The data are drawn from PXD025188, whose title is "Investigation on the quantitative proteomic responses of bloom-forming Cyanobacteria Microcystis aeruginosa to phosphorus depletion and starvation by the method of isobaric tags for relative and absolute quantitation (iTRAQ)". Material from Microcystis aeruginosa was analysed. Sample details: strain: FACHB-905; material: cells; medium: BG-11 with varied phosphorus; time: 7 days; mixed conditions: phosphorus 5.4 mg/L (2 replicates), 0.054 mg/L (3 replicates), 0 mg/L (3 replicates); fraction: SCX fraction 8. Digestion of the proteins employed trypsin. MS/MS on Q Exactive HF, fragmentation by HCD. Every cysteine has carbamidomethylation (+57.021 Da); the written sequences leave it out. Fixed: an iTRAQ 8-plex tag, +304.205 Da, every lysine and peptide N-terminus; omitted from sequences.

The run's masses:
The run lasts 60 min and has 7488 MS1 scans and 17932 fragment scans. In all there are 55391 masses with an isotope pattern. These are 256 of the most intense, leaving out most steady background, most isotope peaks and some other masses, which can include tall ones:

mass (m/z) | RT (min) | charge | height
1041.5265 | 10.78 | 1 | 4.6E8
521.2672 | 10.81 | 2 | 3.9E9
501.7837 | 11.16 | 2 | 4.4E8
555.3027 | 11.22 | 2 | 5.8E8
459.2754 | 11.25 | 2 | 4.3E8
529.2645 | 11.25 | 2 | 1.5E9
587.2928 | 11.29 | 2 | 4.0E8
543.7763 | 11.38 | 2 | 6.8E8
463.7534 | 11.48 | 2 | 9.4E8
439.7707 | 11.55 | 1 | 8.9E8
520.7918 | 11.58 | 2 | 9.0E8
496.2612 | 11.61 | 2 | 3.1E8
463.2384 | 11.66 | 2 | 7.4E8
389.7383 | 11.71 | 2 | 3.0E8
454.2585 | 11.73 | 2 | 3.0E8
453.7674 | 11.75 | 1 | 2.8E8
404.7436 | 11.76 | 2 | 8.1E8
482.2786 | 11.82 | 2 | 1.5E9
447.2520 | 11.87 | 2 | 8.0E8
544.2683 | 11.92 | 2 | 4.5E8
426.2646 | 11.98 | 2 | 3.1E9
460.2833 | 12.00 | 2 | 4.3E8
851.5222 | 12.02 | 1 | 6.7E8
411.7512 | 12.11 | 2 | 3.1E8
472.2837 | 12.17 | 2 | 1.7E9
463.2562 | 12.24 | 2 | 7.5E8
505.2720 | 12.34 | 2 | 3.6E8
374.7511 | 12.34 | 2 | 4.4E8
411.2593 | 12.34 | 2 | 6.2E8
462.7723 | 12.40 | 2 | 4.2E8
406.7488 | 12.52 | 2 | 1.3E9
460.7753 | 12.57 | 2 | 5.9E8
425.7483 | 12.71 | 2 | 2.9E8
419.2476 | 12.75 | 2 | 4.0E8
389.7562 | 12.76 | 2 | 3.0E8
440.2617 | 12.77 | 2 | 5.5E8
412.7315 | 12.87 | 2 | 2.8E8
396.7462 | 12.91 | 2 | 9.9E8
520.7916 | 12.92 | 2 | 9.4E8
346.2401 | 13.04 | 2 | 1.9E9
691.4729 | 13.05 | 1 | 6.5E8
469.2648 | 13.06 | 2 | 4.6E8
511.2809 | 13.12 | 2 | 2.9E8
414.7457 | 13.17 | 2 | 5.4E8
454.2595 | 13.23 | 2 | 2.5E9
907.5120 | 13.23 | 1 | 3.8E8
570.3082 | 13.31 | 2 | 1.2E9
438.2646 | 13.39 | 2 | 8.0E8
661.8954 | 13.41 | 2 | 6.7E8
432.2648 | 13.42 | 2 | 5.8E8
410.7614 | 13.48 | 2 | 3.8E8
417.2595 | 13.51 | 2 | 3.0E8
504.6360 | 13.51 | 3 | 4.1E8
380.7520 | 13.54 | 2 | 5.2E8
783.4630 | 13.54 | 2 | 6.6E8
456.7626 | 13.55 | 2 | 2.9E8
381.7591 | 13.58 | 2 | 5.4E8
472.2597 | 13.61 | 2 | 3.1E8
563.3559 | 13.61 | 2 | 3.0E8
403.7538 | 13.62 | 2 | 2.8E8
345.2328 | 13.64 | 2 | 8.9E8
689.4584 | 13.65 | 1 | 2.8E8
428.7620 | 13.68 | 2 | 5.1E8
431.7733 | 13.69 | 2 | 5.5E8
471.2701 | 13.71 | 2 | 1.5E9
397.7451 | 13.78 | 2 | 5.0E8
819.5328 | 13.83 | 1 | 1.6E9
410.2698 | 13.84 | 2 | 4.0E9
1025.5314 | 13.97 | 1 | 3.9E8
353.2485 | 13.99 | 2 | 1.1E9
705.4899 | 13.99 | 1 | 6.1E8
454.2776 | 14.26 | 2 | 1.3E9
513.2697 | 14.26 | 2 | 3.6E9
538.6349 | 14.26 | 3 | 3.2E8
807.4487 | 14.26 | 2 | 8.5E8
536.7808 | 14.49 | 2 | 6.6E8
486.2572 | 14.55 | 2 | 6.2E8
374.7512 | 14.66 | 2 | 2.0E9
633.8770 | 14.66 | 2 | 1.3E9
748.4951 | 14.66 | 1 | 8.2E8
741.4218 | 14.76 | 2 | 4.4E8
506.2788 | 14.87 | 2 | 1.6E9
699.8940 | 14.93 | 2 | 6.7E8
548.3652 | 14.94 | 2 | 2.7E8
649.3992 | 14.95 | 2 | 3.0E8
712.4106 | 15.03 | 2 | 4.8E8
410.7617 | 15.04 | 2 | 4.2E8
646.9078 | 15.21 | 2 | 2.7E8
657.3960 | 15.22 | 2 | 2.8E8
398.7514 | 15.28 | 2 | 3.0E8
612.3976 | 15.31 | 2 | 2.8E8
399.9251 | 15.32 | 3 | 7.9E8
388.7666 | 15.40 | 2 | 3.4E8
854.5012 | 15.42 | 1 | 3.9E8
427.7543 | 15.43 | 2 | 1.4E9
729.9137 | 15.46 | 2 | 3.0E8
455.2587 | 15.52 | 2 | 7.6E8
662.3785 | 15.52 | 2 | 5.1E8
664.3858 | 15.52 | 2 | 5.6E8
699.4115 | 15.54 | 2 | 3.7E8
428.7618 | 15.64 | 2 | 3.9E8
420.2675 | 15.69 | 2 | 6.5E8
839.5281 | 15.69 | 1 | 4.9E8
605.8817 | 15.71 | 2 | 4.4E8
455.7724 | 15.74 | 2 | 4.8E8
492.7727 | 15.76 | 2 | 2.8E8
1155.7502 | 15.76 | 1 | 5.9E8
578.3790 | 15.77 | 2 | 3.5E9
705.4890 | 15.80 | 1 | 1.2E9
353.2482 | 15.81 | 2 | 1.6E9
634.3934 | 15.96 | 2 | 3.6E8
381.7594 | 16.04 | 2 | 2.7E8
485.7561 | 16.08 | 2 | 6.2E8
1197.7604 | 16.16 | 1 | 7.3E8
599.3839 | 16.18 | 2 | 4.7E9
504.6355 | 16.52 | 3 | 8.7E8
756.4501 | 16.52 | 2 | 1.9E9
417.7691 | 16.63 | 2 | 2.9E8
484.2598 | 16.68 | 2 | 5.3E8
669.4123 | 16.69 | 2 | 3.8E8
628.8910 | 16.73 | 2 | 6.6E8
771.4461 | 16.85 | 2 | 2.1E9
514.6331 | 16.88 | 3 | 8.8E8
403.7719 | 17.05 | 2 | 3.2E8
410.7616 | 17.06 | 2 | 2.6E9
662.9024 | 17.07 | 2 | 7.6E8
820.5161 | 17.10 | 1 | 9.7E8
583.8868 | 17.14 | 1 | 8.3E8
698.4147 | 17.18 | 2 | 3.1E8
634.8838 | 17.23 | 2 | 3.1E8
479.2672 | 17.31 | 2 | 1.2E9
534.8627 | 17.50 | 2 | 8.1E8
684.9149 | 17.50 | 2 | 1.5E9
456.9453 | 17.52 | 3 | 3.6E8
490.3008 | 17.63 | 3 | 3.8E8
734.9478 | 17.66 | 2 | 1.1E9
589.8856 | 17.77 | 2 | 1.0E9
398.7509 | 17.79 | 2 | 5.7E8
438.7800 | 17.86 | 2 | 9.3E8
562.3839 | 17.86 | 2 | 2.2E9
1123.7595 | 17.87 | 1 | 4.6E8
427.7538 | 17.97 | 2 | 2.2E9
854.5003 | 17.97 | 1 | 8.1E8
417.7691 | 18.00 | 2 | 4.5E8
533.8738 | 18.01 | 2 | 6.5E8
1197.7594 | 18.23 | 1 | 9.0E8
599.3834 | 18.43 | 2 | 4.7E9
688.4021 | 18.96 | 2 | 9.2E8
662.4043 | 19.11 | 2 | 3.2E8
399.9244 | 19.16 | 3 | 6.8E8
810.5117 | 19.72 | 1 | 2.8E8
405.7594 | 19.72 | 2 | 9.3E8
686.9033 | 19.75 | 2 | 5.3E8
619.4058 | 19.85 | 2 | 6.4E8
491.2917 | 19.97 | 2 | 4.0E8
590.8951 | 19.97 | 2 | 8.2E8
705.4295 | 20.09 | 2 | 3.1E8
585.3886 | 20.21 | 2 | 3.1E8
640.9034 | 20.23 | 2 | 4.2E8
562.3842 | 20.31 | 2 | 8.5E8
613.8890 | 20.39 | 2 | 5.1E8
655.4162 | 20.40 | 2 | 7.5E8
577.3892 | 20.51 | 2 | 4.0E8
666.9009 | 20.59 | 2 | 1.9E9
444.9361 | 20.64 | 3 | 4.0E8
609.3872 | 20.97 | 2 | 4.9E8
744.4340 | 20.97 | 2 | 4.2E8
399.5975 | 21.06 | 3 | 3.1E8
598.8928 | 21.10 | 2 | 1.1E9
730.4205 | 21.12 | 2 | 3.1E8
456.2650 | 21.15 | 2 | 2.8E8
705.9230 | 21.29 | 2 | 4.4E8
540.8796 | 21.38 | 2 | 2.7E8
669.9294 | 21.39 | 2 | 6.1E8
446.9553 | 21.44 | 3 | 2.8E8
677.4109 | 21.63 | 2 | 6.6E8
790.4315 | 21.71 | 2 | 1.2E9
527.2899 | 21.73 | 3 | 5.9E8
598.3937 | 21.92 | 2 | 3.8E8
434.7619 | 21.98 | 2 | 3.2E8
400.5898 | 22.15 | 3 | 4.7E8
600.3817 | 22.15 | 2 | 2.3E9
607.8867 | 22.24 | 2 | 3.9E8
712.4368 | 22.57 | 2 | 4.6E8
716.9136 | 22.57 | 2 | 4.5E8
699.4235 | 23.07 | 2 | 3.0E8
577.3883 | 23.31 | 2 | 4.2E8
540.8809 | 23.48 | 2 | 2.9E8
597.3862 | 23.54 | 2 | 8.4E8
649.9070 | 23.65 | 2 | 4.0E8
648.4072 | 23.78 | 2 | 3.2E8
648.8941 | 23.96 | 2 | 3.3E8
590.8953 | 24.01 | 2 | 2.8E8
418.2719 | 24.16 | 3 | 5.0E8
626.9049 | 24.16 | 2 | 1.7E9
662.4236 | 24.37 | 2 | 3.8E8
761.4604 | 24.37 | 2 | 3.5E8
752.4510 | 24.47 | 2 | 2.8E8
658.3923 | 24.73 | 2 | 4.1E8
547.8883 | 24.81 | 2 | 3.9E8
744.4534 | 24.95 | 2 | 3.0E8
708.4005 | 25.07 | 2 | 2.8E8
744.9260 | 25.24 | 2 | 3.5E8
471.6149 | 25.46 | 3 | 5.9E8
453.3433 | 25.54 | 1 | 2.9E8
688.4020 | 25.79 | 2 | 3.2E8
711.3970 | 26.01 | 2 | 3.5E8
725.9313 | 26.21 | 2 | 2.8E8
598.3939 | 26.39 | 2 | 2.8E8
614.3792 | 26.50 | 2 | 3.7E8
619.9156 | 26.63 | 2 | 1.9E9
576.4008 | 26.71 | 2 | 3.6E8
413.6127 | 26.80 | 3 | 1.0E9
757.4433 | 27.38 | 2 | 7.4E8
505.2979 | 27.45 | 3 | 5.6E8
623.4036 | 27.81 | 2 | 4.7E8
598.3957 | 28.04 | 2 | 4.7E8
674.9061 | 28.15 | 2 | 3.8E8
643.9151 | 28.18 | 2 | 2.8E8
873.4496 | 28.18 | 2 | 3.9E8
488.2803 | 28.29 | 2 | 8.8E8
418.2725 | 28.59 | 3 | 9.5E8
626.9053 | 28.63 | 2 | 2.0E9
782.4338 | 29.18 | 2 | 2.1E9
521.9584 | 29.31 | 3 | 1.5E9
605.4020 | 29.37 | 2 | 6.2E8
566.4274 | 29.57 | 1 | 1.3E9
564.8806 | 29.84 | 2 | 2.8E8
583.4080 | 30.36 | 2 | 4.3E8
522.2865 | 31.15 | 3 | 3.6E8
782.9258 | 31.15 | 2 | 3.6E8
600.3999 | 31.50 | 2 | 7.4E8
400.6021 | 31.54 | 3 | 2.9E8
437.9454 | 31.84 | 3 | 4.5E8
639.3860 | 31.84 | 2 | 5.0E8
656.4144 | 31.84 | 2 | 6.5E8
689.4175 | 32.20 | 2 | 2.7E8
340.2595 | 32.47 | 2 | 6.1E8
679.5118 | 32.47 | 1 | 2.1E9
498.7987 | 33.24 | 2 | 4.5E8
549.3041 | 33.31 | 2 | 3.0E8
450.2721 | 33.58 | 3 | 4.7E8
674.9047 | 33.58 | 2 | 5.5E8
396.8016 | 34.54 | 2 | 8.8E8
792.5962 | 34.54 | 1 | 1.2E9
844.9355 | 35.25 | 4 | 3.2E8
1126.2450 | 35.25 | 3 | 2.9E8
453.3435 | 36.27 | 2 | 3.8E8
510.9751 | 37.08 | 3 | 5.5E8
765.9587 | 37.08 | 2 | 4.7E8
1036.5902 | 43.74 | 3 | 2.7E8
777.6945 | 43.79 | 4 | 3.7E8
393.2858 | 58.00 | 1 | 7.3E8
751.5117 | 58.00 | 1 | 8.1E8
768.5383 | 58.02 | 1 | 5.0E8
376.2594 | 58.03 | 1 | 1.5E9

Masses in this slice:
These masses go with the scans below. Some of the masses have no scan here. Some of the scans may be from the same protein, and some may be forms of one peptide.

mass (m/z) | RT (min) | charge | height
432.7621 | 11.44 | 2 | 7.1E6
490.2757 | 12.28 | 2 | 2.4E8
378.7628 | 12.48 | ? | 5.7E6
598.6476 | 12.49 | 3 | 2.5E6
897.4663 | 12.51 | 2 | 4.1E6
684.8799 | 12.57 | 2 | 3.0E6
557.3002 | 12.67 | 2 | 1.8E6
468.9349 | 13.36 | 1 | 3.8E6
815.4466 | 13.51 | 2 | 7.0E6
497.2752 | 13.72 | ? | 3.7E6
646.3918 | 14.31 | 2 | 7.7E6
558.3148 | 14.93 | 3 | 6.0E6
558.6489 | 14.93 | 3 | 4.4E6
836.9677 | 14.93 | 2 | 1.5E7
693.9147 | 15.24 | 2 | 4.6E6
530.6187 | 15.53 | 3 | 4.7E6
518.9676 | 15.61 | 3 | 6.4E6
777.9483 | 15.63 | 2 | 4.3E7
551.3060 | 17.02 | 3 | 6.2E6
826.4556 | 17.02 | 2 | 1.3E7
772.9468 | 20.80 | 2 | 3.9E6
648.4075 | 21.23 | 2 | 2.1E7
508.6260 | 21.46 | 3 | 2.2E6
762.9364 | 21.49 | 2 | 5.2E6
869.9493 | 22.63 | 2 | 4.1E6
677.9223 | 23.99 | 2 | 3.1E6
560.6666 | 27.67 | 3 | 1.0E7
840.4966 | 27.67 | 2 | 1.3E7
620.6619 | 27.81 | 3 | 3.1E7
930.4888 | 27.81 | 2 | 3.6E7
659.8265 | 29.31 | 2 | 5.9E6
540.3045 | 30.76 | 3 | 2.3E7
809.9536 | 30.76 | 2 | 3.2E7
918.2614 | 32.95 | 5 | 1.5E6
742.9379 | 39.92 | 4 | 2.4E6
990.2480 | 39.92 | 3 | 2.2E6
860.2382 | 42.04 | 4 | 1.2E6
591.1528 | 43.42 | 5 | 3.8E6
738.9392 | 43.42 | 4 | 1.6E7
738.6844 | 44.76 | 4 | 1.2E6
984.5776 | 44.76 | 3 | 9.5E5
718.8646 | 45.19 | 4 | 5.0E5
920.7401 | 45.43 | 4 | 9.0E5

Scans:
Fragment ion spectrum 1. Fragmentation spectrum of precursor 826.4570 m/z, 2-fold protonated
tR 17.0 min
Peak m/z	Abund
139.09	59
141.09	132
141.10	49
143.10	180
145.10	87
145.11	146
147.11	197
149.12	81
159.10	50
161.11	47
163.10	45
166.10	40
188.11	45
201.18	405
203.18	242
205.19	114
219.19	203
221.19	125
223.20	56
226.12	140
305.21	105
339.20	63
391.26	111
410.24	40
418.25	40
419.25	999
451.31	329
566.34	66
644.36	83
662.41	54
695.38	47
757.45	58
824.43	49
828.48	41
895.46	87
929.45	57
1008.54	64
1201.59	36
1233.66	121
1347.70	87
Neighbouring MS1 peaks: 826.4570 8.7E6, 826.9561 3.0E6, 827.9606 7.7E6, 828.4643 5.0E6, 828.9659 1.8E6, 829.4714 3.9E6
Candidate: NPQLAEEDK, 0.99
Ions assigned: 451.31 = y1, 566.34 = y2, 695.38 = y3, 824.43 = y4, 895.46 = y5, 1008.54 = y6, 1233.66 = y8, 419.25 = b1, 644.36 = b3, 757.45 = b4, 828.48 = b5, 1201.59 = b8, 391.26 = a1, 226.12 = int. PQ, 339.20 = int. PQL, 410.24 = int. PQLA, 305.21 = intact tag

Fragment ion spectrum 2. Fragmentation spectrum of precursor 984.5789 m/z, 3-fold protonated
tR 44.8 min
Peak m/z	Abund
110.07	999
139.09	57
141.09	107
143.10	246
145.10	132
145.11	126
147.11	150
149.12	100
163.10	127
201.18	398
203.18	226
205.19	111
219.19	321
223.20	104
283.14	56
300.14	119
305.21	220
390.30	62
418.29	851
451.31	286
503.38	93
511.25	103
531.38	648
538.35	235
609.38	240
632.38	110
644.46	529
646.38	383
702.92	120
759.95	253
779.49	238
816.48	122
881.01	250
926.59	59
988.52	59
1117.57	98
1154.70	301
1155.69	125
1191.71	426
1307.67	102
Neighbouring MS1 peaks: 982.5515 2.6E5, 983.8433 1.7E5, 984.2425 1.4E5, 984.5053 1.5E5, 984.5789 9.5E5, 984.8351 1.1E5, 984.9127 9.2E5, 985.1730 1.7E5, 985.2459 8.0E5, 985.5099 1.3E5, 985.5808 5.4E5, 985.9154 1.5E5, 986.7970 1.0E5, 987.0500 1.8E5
Candidate: LIIPANIN[Deamidated]HLNLEPMAIGIASK, 0.95
Ions assigned: 451.31 = y1, 538.35 = y2, 609.38 = y3, 779.49 = y5, 1191.71 = y9, 418.29 = b1, 531.38 = b2, 644.46 = b3, 926.59 = b6, 1154.70 = b8, 646.38 = b9^2+, 702.92 = b10^2+, 759.95 = b11^2+, 816.48 = b12^2+, 881.01 = b13^2+, 390.30 = a1, 503.38 = a2, 283.14 = int. PAN, 300.14 = int. PMA, 511.25 = int. PANIN[Deamidated], 110.07 = imm(H), 305.21 = intact tag

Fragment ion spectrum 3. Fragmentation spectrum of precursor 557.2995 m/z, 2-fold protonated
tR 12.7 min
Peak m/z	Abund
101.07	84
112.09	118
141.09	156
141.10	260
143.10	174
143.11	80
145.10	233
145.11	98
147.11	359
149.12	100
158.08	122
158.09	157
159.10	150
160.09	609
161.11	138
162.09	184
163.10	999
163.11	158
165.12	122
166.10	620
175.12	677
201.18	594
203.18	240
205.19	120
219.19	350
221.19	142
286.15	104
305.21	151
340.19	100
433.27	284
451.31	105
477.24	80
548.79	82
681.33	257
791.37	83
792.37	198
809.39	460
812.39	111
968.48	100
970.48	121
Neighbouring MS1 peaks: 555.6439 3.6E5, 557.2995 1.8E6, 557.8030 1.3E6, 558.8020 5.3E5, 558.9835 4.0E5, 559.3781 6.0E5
Candidate: QGFSSQR, 0.90
Ions assigned: 175.12 = y1, 477.24 = y4, 681.33 = y6, 433.27 = b1, 158.09 = y1-NH3, 286.15 = y2-NH3, 548.79 = precursor-NH3^2+, 101.07 = imm(Q), 112.09 = imm(R-NH3), 305.21 = intact tag

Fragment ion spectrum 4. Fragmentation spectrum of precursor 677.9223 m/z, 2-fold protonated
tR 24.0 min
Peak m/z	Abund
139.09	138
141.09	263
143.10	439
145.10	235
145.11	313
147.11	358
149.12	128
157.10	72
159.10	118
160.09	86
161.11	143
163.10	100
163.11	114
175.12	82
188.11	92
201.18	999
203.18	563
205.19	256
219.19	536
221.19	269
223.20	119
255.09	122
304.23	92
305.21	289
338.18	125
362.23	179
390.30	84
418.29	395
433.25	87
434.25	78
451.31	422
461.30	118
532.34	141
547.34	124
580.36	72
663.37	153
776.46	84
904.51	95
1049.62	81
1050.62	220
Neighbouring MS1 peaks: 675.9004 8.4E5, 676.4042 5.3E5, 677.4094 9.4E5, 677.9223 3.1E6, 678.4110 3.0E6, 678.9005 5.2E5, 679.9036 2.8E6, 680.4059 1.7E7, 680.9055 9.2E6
Candidate: GVAMLQK, 0.90
Ions assigned: 451.31 = y1, 362.23 = b1, 461.30 = b2, 532.34 = b3, 663.37 = b4, 776.46 = b5, 904.51 = b6, 305.21 = intact tag

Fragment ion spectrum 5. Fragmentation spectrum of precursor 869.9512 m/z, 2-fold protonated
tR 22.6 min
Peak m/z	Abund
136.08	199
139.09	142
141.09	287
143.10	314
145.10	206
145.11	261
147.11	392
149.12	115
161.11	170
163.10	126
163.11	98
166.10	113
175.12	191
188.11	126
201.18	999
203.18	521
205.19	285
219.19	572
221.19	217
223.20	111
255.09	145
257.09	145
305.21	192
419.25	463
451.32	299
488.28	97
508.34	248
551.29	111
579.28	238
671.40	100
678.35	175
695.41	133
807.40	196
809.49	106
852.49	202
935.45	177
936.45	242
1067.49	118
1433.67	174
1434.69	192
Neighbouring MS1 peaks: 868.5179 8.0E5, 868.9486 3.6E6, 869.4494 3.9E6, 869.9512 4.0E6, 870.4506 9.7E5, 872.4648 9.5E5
Candidate: NCVEQMYGK picked at isotope +2, 0.99
Ions assigned: 451.32 = y1, 508.34 = y2, 671.40 = y3, 419.25 = b1, 579.28 = b2, 678.35 = b3, 807.40 = b4, 935.45 = b5, 551.29 = a2, 136.08 = imm(Y), 305.21 = intact tag, 936.45 = b5 iso1

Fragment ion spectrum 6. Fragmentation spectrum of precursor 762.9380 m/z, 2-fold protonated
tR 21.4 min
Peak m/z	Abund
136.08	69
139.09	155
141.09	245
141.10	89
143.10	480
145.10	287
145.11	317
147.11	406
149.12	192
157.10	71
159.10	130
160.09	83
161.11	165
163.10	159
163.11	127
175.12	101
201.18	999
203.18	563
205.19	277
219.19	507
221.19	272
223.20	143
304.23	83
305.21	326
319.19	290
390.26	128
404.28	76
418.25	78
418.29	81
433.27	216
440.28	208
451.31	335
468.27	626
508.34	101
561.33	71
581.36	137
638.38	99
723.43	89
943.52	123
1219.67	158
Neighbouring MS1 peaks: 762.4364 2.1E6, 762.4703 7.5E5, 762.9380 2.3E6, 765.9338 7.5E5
Candidate: YIGYGGTGK picked at isotope +1, 0.99
Ions assigned: 451.31 = y1, 508.34 = y2, 723.43 = y5, 943.52 = y7, 468.27 = b1, 581.36 = b2, 638.38 = b3, 440.28 = a1, 136.08 = imm(Y), 305.21 = intact tag

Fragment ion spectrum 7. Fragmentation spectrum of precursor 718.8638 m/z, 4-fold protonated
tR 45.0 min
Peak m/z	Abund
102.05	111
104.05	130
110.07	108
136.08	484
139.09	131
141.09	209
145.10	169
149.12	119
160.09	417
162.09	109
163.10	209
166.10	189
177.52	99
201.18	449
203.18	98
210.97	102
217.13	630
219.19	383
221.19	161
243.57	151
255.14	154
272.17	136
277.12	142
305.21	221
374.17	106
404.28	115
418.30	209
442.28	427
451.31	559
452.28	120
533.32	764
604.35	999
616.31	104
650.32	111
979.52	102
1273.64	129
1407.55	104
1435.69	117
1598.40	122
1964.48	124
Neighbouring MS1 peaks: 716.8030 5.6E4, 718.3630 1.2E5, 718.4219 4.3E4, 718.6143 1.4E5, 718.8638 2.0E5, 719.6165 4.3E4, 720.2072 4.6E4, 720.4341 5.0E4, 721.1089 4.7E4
Candidate: LDAIPFESEYQYMATLHDGIPR picked at isotope +2, 0.90
Ions assigned: 272.17 = y2, 442.28 = y4, 979.52 = y9, 1273.64 = y11, 418.30 = b1, 533.32 = b2, 604.35 = b3, 255.14 = y2-NH3, 374.17 = int. PFE, 102.05 = imm(E), 104.05 = imm(M), 110.07 = imm(H), 136.08 = imm(Y)

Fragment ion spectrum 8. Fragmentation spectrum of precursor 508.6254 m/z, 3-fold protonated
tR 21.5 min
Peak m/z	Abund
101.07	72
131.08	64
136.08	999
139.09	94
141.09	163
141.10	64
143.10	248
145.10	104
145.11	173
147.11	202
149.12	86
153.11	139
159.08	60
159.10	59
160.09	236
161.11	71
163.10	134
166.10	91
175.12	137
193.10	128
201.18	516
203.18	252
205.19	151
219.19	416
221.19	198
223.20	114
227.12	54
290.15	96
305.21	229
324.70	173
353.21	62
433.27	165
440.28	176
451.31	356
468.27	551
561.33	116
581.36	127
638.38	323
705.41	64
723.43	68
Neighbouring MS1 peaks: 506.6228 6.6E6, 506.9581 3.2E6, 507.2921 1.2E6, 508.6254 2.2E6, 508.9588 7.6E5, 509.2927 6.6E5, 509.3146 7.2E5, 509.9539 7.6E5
Candidate: YIGYGGTGK, 0.75; something else, 0.25
Ions assigned: 451.31 = y1, 723.43 = y5, 468.27 = b1, 581.36 = b2, 638.38 = b3, 324.70 = y4-H2O^2+, 705.41 = y5-H2O, 353.21 = y5-H2O^2+, 440.28 = a1, 136.08 = imm(Y), 305.21 = intact tag

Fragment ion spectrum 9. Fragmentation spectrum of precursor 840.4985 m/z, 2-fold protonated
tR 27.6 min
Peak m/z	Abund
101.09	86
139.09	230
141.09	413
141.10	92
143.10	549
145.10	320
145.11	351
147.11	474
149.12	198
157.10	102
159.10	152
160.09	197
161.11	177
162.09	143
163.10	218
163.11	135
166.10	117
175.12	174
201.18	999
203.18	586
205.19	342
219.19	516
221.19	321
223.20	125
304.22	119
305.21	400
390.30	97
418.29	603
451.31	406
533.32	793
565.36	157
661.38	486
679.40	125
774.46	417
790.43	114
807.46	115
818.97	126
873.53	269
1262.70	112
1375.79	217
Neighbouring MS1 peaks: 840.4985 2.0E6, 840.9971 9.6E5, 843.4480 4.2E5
Candidate: IDQLVQNNK, 0.99
Ions assigned: 451.31 = y1, 565.36 = y2, 679.40 = y3, 807.46 = y4, 1262.70 = y8, 418.29 = b1, 533.32 = b2, 661.38 = b3, 774.46 = b4, 873.53 = b5, 790.43 = y4-NH3, 390.30 = a1

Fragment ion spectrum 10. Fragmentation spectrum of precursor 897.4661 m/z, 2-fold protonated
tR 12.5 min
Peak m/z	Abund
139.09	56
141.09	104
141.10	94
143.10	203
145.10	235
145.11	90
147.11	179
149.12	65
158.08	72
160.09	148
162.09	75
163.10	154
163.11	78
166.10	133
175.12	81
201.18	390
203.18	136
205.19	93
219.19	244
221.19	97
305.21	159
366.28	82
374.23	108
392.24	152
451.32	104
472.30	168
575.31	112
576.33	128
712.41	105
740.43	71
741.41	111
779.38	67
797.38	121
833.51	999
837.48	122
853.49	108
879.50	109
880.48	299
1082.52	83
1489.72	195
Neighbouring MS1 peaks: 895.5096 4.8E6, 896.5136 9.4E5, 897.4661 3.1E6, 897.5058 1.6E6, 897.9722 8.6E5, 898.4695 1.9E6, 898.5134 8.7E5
Candidate: SSSSGSVGESSSK, 0.90
Ions assigned: 451.32 = y1, 712.41 = y4, 392.24 = b1, 797.38 = b6, 1082.52 = b9, 779.38 = b6-H2O, 305.21 = intact tag

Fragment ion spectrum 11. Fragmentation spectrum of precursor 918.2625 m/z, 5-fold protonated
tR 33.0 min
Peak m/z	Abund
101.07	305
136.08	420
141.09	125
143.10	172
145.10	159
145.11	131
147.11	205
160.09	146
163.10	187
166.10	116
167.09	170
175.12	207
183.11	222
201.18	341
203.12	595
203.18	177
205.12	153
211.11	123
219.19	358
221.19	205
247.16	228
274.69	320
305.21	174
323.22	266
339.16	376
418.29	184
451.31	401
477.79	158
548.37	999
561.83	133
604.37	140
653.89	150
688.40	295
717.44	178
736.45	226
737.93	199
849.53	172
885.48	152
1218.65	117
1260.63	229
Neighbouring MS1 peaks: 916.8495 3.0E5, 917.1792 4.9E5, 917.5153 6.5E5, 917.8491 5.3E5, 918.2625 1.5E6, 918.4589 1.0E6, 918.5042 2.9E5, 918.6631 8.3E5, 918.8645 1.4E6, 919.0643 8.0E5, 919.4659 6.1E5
Candidate: unidentified

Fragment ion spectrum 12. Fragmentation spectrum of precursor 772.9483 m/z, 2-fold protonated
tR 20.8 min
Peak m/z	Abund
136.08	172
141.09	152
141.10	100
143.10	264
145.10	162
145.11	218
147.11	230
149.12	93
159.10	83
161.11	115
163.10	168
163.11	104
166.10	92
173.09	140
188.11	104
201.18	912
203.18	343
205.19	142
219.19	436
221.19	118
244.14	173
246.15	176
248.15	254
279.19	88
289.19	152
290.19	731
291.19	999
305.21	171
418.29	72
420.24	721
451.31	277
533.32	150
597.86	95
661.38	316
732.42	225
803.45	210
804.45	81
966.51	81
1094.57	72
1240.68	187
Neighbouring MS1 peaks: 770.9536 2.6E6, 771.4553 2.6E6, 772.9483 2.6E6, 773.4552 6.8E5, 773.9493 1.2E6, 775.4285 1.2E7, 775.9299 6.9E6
Candidate: DLQAAYQK, 0.95
Ions assigned: 451.31 = y1, 420.24 = b1, 533.32 = b2, 661.38 = b3, 732.42 = b4, 803.45 = b5, 966.51 = b6, 1094.57 = b7, 136.08 = imm(Y), 305.21 = intact tag

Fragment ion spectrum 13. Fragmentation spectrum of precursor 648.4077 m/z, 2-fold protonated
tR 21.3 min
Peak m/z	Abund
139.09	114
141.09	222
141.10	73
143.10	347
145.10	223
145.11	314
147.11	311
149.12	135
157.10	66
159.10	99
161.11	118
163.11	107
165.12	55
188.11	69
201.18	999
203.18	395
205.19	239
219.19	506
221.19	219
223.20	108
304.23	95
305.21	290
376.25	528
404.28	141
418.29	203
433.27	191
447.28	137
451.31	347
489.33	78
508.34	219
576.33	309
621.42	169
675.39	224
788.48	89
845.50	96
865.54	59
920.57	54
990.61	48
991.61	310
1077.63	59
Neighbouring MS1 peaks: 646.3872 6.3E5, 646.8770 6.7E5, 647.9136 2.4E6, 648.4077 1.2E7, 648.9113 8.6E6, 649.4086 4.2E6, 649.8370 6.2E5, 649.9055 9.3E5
Candidate: AAEVIGK, 0.90
Ions assigned: 451.31 = y1, 508.34 = y2, 621.42 = y3, 920.57 = y6, 376.25 = b1, 447.28 = b2, 576.33 = b3, 675.39 = b4, 788.48 = b5, 845.50 = b6, 305.21 = intact tag

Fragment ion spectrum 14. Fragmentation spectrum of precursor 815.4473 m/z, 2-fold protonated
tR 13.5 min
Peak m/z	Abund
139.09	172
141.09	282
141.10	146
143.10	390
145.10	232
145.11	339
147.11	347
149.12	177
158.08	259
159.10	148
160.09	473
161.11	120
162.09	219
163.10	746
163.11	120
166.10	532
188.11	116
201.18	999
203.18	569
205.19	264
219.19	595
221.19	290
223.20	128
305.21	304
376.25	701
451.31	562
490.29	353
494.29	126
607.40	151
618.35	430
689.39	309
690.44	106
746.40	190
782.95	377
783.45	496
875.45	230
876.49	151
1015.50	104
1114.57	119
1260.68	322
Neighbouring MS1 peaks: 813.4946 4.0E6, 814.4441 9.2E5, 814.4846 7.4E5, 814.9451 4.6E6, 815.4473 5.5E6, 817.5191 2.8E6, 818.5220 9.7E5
Candidate: ANQAGEM[Oxidation]GVK picked at isotope +1, 0.99
Ions assigned: 451.31 = y1, 607.40 = y3, 376.25 = b1, 490.29 = b2, 618.35 = b3, 689.39 = b4, 746.40 = b5, 875.45 = b6, 690.44 = y4-CH4SO, 1015.50 = b8-CH4SO, 1114.57 = b9-CH4SO, 782.95 = precursor-CH4SO^2+, 305.21 = intact tag, 783.45 = precursor-CH4SO^2+ iso1

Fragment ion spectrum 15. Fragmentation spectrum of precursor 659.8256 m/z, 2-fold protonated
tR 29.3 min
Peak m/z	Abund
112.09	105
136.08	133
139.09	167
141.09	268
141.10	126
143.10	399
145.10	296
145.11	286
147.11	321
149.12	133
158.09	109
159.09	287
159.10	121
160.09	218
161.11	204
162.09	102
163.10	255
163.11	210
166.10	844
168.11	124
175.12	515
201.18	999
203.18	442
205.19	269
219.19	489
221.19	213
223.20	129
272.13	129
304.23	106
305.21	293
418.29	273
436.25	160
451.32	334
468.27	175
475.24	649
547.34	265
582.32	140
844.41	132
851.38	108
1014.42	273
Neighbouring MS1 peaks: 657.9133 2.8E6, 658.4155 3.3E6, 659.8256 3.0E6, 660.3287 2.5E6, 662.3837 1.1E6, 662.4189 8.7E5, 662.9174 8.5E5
Candidate: YNFDWNR, 0.90
Ions assigned: 175.12 = y1, 475.24 = y3, 851.38 = y6, 468.27 = b1, 582.32 = b2, 844.41 = b4, 158.09 = y1-NH3, 272.13 = y2-NH3, 112.09 = imm(R-NH3), 136.08 = imm(Y), 159.09 = imm(W), 305.21 = intact tag

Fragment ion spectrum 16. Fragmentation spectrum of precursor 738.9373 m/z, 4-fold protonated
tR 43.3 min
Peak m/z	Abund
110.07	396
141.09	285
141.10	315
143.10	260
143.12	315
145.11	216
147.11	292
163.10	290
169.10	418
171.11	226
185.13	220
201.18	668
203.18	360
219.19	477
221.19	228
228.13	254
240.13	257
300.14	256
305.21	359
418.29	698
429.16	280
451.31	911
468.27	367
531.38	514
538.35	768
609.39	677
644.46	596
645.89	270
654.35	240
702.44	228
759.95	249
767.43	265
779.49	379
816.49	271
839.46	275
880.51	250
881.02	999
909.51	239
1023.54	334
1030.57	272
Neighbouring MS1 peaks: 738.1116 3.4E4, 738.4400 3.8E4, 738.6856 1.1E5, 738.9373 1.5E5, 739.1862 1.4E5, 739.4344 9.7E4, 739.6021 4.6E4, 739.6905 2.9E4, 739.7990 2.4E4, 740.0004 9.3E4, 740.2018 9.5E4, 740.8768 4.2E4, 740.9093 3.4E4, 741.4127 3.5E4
Candidate: LIIPANINHLN[Deamidated]LEPMAIGIASK picked at isotope +1, 0.85; something else, 0.15
Ions assigned: 451.31 = y1, 538.35 = y2, 609.39 = y3, 779.49 = y5, 418.29 = b1, 531.38 = b2, 644.46 = b3, 645.89 = b9^2+, 702.44 = b10^2+, 759.95 = b11^2+, 816.49 = b12^2+, 881.02 = b13^2+, 1030.57 = b16^2+, 141.10 = int. PA-CO, 143.12 = int. IG-CO, 169.10 = int. PA, 171.11 = int. IG, 185.13 = int. AI, 228.13 = int. NI, 300.14 = int. PMA, 110.07 = imm(H), 305.21 = intact tag

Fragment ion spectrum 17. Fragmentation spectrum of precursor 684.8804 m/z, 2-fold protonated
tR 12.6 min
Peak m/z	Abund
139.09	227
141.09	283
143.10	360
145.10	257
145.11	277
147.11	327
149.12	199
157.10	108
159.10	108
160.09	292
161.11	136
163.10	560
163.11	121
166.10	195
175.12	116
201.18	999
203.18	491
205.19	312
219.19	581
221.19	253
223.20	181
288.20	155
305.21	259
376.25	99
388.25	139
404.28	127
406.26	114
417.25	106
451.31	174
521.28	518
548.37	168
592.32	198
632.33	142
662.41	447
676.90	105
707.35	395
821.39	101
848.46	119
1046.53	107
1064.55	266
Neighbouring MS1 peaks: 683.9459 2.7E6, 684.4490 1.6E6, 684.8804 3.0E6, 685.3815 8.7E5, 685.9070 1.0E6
Candidate: TDAN[Deamidated]GGPK, 0.99
Ions assigned: 451.31 = y1, 548.37 = y2, 662.41 = y4, 848.46 = y6, 406.26 = b1, 521.28 = b2, 592.32 = b3, 707.35 = b4, 821.39 = b6, 305.21 = intact tag

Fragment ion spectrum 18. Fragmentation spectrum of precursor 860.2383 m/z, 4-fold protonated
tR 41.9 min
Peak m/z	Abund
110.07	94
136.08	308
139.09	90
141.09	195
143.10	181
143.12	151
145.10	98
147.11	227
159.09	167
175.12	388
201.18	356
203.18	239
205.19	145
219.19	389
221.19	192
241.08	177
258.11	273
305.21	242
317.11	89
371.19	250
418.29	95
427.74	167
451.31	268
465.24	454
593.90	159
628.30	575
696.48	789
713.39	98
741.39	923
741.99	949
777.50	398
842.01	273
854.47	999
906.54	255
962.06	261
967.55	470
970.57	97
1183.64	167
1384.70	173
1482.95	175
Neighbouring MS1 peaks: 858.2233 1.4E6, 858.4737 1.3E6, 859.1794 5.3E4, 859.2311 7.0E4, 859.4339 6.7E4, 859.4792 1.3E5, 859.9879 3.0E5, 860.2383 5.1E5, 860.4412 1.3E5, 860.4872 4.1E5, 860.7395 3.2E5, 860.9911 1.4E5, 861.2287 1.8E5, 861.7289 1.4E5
Candidate: CYLLLTDSGGIQEEAPSLGKPVLVLR picked at isotope +1, 0.98
Ions assigned: 175.12 = y1, 696.48 = y6, 1482.95 = y11, 741.99 = y11^2+, 777.50 = y12^2+, 842.01 = y13^2+, 906.54 = y14^2+, 970.57 = y15^2+, 465.24 = b1, 628.30 = b2, 741.39 = b3, 854.47 = b4, 967.55 = b5, 1183.64 = b7, 1384.70 = b10, 962.06 = y15-NH3^2+, 713.39 = a3, 258.11 = int. QE, 317.11 = int. DSGG, 136.08 = imm(Y), 305.21 = intact tag

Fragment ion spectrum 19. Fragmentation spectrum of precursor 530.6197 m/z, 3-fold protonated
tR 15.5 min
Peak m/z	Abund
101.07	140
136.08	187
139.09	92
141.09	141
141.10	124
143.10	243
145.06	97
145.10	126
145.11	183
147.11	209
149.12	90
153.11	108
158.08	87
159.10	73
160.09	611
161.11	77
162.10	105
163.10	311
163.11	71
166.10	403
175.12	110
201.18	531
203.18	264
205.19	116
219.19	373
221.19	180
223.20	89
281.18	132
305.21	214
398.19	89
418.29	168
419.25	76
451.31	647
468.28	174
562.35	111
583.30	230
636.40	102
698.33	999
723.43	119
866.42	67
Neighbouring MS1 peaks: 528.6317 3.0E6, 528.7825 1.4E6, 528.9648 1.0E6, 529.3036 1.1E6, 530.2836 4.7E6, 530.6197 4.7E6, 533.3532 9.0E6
Candidate: YDDPASGQK picked at isotope +1, 0.99
Ions assigned: 451.31 = y1, 636.40 = y3, 723.43 = y4, 468.28 = b1, 583.30 = b2, 698.33 = b3, 866.42 = b5, 562.35 = y2-NH3, 101.07 = imm(Q), 136.08 = imm(Y), 305.21 = intact tag

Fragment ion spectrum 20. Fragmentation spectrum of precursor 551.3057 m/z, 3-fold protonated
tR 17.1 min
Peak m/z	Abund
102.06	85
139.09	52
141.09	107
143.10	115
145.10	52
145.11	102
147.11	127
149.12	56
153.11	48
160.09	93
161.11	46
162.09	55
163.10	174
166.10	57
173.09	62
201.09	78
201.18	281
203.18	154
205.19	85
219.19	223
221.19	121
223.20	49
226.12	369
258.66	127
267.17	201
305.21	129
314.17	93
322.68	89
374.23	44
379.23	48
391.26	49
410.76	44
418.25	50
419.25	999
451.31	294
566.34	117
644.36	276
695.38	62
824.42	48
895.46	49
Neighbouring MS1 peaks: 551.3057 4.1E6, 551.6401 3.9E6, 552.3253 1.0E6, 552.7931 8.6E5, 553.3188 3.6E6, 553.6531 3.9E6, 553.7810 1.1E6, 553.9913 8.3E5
The same neutral mass as scan 1, at another charge and at about the same time. The peaks in common include that scan's b1, b3, y1, y2, y3, y4 and y5.
Candidate: NPQLAEEDK, 0.99
Ions assigned: 451.31 = y1, 566.34 = y2, 695.38 = y3, 824.42 = y4, 895.46 = y5, 419.25 = b1, 644.36 = b3, 391.26 = a1, 314.17 = int. LAE, 102.06 = imm(E), 305.21 = intact tag

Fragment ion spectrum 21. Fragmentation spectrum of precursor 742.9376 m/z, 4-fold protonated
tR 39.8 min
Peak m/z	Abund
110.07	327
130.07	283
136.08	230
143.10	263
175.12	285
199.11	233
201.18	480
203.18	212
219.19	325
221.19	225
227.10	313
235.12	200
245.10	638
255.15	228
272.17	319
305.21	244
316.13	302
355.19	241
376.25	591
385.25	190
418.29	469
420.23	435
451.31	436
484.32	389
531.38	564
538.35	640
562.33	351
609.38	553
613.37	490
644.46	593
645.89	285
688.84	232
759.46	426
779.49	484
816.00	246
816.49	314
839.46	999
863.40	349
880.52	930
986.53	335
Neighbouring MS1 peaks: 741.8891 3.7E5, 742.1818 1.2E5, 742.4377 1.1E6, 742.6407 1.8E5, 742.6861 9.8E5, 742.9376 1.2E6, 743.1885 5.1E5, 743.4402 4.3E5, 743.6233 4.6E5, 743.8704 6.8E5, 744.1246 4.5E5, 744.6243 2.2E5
Candidate: LIIPANINHLNLEPM[Oxidation]AIGIASK picked at isotope +2, 0.99
Ions assigned: 451.31 = y1, 538.35 = y2, 609.38 = y3, 779.49 = y5, 418.29 = b1, 531.38 = b2, 644.46 = b3, 645.89 = b9^2+, 759.46 = b11^2+, 816.00 = b12^2+, 880.52 = b13^2+, 316.13 = int. PM[Oxidation]A, 110.07 = imm(H), 305.21 = intact tag, 816.49 = b12^2+ iso1

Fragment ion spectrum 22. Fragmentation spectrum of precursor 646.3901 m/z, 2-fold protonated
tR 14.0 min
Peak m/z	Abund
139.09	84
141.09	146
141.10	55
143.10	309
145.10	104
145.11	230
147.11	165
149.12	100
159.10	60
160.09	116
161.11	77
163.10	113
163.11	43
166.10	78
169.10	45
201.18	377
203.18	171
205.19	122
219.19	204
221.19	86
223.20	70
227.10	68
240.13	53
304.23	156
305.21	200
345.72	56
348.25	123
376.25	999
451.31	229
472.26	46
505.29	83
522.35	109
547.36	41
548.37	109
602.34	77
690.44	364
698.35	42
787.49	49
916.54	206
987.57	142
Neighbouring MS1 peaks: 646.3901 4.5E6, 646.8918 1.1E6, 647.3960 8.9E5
Candidate: APEPAAK, 0.60; something else, 0.40
Ions assigned: 451.31 = y1, 522.35 = y2, 690.44 = y4, 345.72 = y4^2+, 916.54 = y6, 376.25 = b1, 602.34 = b3, 348.25 = a1, 240.13 = int. PAA, 305.21 = intact tag

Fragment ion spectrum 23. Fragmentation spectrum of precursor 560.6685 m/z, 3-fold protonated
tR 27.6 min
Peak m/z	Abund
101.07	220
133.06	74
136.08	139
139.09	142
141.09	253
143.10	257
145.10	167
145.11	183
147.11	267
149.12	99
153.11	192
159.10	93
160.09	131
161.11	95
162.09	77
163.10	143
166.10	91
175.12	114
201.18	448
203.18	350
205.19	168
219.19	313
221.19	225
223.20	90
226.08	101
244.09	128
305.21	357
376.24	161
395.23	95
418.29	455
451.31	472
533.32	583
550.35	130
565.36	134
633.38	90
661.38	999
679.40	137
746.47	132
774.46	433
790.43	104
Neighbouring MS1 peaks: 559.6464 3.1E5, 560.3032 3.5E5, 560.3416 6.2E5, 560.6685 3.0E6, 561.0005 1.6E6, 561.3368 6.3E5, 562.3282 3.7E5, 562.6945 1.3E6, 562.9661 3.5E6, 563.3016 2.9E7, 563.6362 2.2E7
The same neutral mass as scan 9, in a different charge state and at about the same time. Recurring here: scan 9's b1, b2, b3, b4, y1, y2 and y3.
Candidate: IDQLVQNNK, 0.99
Ions assigned: 451.31 = y1, 565.36 = y2, 679.40 = y3, 418.29 = b1, 533.32 = b2, 661.38 = b3, 774.46 = b4, 790.43 = y4-NH3, 633.38 = a3, 746.47 = a4, 101.07 = imm(Q), 305.21 = intact tag

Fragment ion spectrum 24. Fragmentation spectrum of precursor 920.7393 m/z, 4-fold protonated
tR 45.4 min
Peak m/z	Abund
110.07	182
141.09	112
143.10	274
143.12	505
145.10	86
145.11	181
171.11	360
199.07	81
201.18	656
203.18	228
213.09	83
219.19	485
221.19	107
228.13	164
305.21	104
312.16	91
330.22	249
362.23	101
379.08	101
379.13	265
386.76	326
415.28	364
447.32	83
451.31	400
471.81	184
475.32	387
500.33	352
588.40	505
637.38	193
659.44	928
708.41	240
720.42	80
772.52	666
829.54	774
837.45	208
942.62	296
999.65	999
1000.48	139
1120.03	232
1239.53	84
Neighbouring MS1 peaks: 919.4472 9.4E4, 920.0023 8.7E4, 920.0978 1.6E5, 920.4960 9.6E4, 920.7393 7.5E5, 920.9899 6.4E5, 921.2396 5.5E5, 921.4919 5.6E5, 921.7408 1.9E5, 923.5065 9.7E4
Candidate: LVAQLLGLM[Oxidation]DGFAQSQGVIVLAATNRPDHLDP, 0.50; LVAQLLGLMDGFAQSQGVIVLAATNRPDH[Oxidation]LDP, 0.10; something else, 0.40
The site of the modification is ambiguous.
Ions assigned for the leading candidate: 588.40 = b3, 829.54 = b5, 942.62 = b6, 999.65 = b7, 213.09 = y2-H2O, 110.07 = imm(H)

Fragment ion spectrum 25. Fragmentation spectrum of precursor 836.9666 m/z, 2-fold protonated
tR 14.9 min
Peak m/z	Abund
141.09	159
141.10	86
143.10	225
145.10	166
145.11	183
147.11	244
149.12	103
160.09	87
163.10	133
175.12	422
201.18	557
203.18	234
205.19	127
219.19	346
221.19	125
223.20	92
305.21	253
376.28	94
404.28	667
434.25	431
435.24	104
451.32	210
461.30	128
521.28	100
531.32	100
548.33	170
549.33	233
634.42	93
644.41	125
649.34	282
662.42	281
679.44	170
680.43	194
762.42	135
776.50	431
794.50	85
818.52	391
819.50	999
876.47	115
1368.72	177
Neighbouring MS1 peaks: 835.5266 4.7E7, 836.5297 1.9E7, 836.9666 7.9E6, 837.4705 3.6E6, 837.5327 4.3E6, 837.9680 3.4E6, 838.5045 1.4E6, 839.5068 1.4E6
Candidate: ESQINSSTAK, 0.85; something else, 0.15
Ions assigned: 451.32 = y1, 434.25 = b1, 521.28 = b2, 649.34 = b3, 762.42 = b4, 876.47 = b5, 305.21 = intact tag

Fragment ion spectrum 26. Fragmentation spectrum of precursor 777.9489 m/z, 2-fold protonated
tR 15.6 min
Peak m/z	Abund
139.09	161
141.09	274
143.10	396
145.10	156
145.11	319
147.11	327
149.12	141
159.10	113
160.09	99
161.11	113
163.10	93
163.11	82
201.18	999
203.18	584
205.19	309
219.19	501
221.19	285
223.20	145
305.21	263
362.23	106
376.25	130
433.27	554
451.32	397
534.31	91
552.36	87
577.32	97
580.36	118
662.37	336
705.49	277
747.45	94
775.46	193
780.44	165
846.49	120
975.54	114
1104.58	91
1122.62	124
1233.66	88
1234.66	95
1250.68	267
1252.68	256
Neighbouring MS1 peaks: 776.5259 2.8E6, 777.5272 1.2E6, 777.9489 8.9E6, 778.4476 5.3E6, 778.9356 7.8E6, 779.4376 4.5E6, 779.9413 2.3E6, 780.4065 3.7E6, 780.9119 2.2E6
Candidate: QTQIAEEK, 0.95
Ions assigned: 451.32 = y1, 580.36 = y2, 780.44 = y4, 1122.62 = y7, 433.27 = b1, 534.31 = b2, 662.37 = b3, 775.46 = b4, 846.49 = b5, 975.54 = b6, 1104.58 = b7, 305.21 = intact tag

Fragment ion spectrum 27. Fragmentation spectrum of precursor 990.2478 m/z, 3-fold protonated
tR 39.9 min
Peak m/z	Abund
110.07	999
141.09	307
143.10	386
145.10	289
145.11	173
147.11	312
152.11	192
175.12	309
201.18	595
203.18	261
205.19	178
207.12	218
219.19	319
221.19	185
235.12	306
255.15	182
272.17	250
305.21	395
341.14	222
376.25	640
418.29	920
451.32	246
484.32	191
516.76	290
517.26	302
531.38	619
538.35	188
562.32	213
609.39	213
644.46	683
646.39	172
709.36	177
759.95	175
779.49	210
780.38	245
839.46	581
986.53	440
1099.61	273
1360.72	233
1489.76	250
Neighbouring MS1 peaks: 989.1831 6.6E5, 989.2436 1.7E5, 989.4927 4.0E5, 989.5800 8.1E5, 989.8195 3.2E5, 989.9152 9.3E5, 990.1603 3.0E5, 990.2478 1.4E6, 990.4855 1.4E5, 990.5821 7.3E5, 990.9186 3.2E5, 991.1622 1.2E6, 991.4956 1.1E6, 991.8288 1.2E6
Candidate: LIIPANIN[Deamidated]HLNLEPM[Oxidation]AIGIASK picked at isotope +1, 0.45; LIIPAN[Deamidated]INHLNLEPM[Oxidation]AIGIASK picked at isotope +1, 0.30; something else, 0.25
Ions assigned for the leading candidate: 451.32 = y1, 538.35 = y2, 609.39 = y3, 779.49 = y5, 418.29 = b1, 531.38 = b2, 644.46 = b3, 646.39 = b9^2+, 759.95 = b11^2+, 110.07 = imm(H)

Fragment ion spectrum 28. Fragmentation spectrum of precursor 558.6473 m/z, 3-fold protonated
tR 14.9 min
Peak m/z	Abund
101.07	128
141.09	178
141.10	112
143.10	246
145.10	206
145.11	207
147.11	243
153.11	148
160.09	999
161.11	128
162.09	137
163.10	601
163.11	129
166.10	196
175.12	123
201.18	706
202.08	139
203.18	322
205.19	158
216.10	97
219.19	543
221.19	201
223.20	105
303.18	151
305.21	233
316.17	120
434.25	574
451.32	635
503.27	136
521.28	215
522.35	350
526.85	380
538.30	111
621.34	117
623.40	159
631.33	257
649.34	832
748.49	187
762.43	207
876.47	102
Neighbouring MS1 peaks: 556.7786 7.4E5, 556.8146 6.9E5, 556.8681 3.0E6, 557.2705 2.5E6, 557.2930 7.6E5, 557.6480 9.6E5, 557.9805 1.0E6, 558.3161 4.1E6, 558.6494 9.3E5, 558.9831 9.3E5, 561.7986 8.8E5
Candidate: ESQINSSTAK picked at isotope +1, 0.99
Ions assigned: 451.32 = y1, 522.35 = y2, 623.40 = y3, 434.25 = b1, 521.28 = b2, 649.34 = b3, 762.43 = b4, 876.47 = b5, 503.27 = b2-H2O, 631.33 = b3-H2O, 621.34 = a3, 101.07 = imm(Q), 305.21 = intact tag

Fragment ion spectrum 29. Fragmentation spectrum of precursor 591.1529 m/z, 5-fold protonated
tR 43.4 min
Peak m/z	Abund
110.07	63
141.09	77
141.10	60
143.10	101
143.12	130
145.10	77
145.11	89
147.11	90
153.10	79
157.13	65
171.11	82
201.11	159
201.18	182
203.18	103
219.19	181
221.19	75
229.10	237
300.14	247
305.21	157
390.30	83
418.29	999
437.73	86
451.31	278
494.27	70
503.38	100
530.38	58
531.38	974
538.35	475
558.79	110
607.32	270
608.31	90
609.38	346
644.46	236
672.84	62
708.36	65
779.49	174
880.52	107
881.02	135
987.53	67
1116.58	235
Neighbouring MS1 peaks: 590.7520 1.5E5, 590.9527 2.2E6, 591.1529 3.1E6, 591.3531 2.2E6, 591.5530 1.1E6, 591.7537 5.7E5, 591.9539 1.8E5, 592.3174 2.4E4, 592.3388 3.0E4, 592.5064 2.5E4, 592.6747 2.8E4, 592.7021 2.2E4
Candidate: LIIPANINHLNLEPMAIGIASK picked at isotope +1, 0.75; LIIPANIN[Deamidated]HLNLEPMAIGIASK, 0.05; something else, 0.20
Either deamidation, or the instrument picked a heavier isotope.
Ions assigned for the leading candidate: 451.31 = y1, 538.35 = y2, 609.38 = y3, 779.49 = y5, 418.29 = b1, 531.38 = b2, 644.46 = b3, 880.52 = b13^2+, 390.30 = a1, 503.38 = a2, 143.12 = int. IG-CO, 171.11 = int. IG, 201.11 = int. PM-CO, 229.10 = int. PM, 300.14 = int. PMA, 110.07 = imm(H), 305.21 = intact tag, 881.02 = b13^2+ iso1

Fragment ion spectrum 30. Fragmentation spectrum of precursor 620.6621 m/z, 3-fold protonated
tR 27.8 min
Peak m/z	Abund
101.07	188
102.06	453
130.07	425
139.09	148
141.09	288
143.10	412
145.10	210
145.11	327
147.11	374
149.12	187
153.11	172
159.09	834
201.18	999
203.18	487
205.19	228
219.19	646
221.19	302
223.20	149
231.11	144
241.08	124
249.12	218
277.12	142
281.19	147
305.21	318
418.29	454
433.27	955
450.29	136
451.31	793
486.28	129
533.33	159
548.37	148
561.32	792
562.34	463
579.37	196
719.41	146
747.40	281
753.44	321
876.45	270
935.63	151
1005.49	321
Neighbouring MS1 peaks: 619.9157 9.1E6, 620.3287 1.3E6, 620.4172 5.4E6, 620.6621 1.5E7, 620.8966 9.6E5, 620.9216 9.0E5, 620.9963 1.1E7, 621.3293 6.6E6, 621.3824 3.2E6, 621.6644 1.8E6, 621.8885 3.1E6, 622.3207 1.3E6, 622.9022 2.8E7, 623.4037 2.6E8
Candidate: QQWEEFEQK, 0.95
Ions assigned: 451.31 = y1, 579.37 = y2, 433.27 = b1, 561.32 = b2, 747.40 = b3, 876.45 = b4, 1005.49 = b5, 562.34 = y2-NH3, 533.33 = a2, 719.41 = a3, 101.07 = imm(Q), 102.06 = imm(E), 159.09 = imm(W), 305.21 = intact tag

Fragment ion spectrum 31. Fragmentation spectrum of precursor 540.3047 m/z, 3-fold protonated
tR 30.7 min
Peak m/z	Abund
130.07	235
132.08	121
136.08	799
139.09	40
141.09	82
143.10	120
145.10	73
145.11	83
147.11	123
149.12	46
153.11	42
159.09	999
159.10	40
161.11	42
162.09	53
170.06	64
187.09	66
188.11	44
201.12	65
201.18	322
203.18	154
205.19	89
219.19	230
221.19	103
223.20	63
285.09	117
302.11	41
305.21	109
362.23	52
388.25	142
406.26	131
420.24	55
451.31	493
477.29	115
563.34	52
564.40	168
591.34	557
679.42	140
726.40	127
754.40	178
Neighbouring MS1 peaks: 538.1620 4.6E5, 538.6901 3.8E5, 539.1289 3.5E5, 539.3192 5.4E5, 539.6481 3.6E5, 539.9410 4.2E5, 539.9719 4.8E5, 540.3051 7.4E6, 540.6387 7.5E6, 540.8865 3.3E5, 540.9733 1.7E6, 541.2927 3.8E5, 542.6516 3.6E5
Candidate: TANYWDLK, 0.98
Ions assigned: 451.31 = y1, 564.40 = y2, 679.42 = y3, 406.26 = b1, 477.29 = b2, 591.34 = b3, 754.40 = b4, 563.34 = a3, 726.40 = a4, 302.11 = int. WD, 136.08 = imm(Y), 159.09 = imm(W), 305.21 = intact tag

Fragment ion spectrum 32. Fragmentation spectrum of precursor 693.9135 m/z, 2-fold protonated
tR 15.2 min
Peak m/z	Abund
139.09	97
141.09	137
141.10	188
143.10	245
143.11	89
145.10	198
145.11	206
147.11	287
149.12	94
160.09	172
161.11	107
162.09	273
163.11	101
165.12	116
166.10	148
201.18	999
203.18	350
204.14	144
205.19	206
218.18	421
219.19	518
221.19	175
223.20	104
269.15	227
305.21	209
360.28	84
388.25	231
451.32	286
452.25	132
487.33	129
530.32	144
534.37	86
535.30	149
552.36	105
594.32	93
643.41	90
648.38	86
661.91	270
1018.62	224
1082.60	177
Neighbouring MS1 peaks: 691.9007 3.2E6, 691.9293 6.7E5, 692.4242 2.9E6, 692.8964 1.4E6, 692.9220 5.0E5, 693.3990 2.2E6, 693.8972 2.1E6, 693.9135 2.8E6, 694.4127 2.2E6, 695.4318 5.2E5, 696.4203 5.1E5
Candidate: M[Oxidation]AAIQTK, 0.90
Ions assigned: 451.32 = y1, 552.36 = y2, 452.25 = b1, 594.32 = b3, 388.25 = y4-H2O^2+, 530.32 = b3-CH4SO, 643.41 = b4-CH4SO, 661.91 = precursor-CH4SO^2+, 305.21 = intact tag

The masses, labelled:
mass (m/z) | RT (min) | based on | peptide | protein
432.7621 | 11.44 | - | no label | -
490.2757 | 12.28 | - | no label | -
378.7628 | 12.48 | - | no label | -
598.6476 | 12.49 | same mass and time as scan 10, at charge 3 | SSSSGSVGESSSK | KRT10 of Homo sapiens (or a close relative), a contaminant
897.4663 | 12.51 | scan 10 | SSSSGSVGESSSK | KRT10 of Homo sapiens (or a close relative), a contaminant
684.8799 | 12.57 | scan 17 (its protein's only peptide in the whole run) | TDAN[Deamidated]GGPK | Isovaleryl-CoA dehydrogenase (B0JGB4) (rests on one peptide)
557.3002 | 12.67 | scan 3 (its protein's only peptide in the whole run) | QGFSSQR | Serine/threonine protein kinase (B0JG94) (rests on one peptide)
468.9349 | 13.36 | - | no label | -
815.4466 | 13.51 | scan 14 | ANQAGEM[Oxidation]GVK picked at isotope +1 | Universal stress protein (B0JVX6)
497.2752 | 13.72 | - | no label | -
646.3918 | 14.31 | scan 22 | APEPAAK (uncertain) | -
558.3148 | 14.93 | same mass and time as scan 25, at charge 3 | ESQINSSTAK | topA
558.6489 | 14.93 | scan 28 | ESQINSSTAK picked at isotope +1 | topA
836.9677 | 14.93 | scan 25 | ESQINSSTAK | topA
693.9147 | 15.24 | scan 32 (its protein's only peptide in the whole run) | M[Oxidation]AAIQTK | nusA (rests on one peptide)
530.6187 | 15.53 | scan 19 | YDDPASGQK picked at isotope +1 | VWFA domain-containing protein (B0JWX1)
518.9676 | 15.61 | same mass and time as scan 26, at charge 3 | QTQIAEEK | VWFA domain-containing protein (B0JWX1)
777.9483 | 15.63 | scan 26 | QTQIAEEK | VWFA domain-containing protein (B0JWX1)
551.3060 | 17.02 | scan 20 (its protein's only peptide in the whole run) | NPQLAEEDK | kaiB (rests on one peptide)
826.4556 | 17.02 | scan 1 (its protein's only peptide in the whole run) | NPQLAEEDK | kaiB (rests on one peptide)
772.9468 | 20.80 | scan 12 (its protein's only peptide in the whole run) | DLQAAYQK | pyrE (rests on one peptide)
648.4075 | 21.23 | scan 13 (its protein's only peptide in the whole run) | AAEVIGK | Lipopolysaccharide biosynthesis (B0JNV8) (rests on one peptide)
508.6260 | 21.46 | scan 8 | YIGYGGTGK (uncertain) | NAD-dependent epimerase/dehydratase (B0JUL3), if the peptide is right
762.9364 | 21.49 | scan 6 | YIGYGGTGK picked at isotope +1 | NAD-dependent epimerase/dehydratase (B0JUL3)
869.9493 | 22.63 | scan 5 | NCVEQMYGK picked at isotope +2 | topA
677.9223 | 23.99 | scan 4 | GVAMLQK | Universal stress protein (B0JVX6)
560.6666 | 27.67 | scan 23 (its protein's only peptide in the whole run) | IDQLVQNNK | Glutaredoxin (B0JGE8) (rests on one peptide)
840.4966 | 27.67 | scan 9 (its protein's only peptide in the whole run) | IDQLVQNNK | Glutaredoxin (B0JGE8) (rests on one peptide)
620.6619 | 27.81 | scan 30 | QQWEEFEQK | Universal stress protein (B0JVX6)
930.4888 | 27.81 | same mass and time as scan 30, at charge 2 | QQWEEFEQK | Universal stress protein (B0JVX6)
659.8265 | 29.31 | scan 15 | YNFDWNR | thiC
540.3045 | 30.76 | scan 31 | TANYWDLK | topA
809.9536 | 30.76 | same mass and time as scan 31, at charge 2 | TANYWDLK | topA
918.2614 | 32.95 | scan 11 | no label | -
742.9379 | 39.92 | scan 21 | LIIPANINHLNLEPM[Oxidation]AIGIASK picked at isotope +2 | thiC
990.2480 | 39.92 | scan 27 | LIIPANIN[Deamidated]HLNLEPM[Oxidation]AIGIASK picked at isotope +1 (only a guess) | thiC, if the peptide is right
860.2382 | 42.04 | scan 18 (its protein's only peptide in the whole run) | CYLLLTDSGGIQEEAPSLGKPVLVLR picked at isotope +1 | UDP-N-acetylglucosamine 2-epimerase (non-hydrolyzing) (B0JP98) (rests on one peptide)
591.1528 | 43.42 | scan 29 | LIIPANINHLNLEPMAIGIASK picked at isotope +1 (uncertain) | thiC, if the peptide is right
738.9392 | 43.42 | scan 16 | LIIPANINHLN[Deamidated]LEPMAIGIASK picked at isotope +1 | thiC
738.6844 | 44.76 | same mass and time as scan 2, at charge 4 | LIIPANIN[Deamidated]HLNLEPMAIGIASK | thiC
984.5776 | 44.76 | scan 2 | LIIPANIN[Deamidated]HLNLEPMAIGIASK | thiC
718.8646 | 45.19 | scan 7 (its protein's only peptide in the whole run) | LDAIPFESEYQYMATLHDGIPR picked at isotope +2 | Cation-transporting P-type ATPase (B0JQJ0) (rests on one peptide)
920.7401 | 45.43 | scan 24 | LVAQLLGLM[Oxidation]DGFAQSQGVIVLAATNRPDHLDP (uncertain) | ftsH, if the peptide is right

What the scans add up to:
- Scans 2, 15, 16 and 21: 2 peptides of Phosphomethylpyrimidine synthase (thiC, B0JSK4). These scans cover residues 53-74 and 387-393 of its 460 residues. Scans 27 and 29 may belong here too.
- Scans 4, 14 and 30: 3 peptides of Universal stress protein (MAE_48970, B0JVX6). These scans cover residues 72-87 and 89-98 of its 162 residues.
- Scans 5, 25, 28 and 31: 3 peptides of DNA topoisomerase 1 (topA, B0JHS3). These scans cover residues 199-206, 338-346 and 590-599 of its 878 residues.
- Scans 19 and 26: 2 peptides of VWFA domain-containing protein (MAE_50360, B0JWX1). These scans cover residues 299-307 and 344-351 of its 420 residues.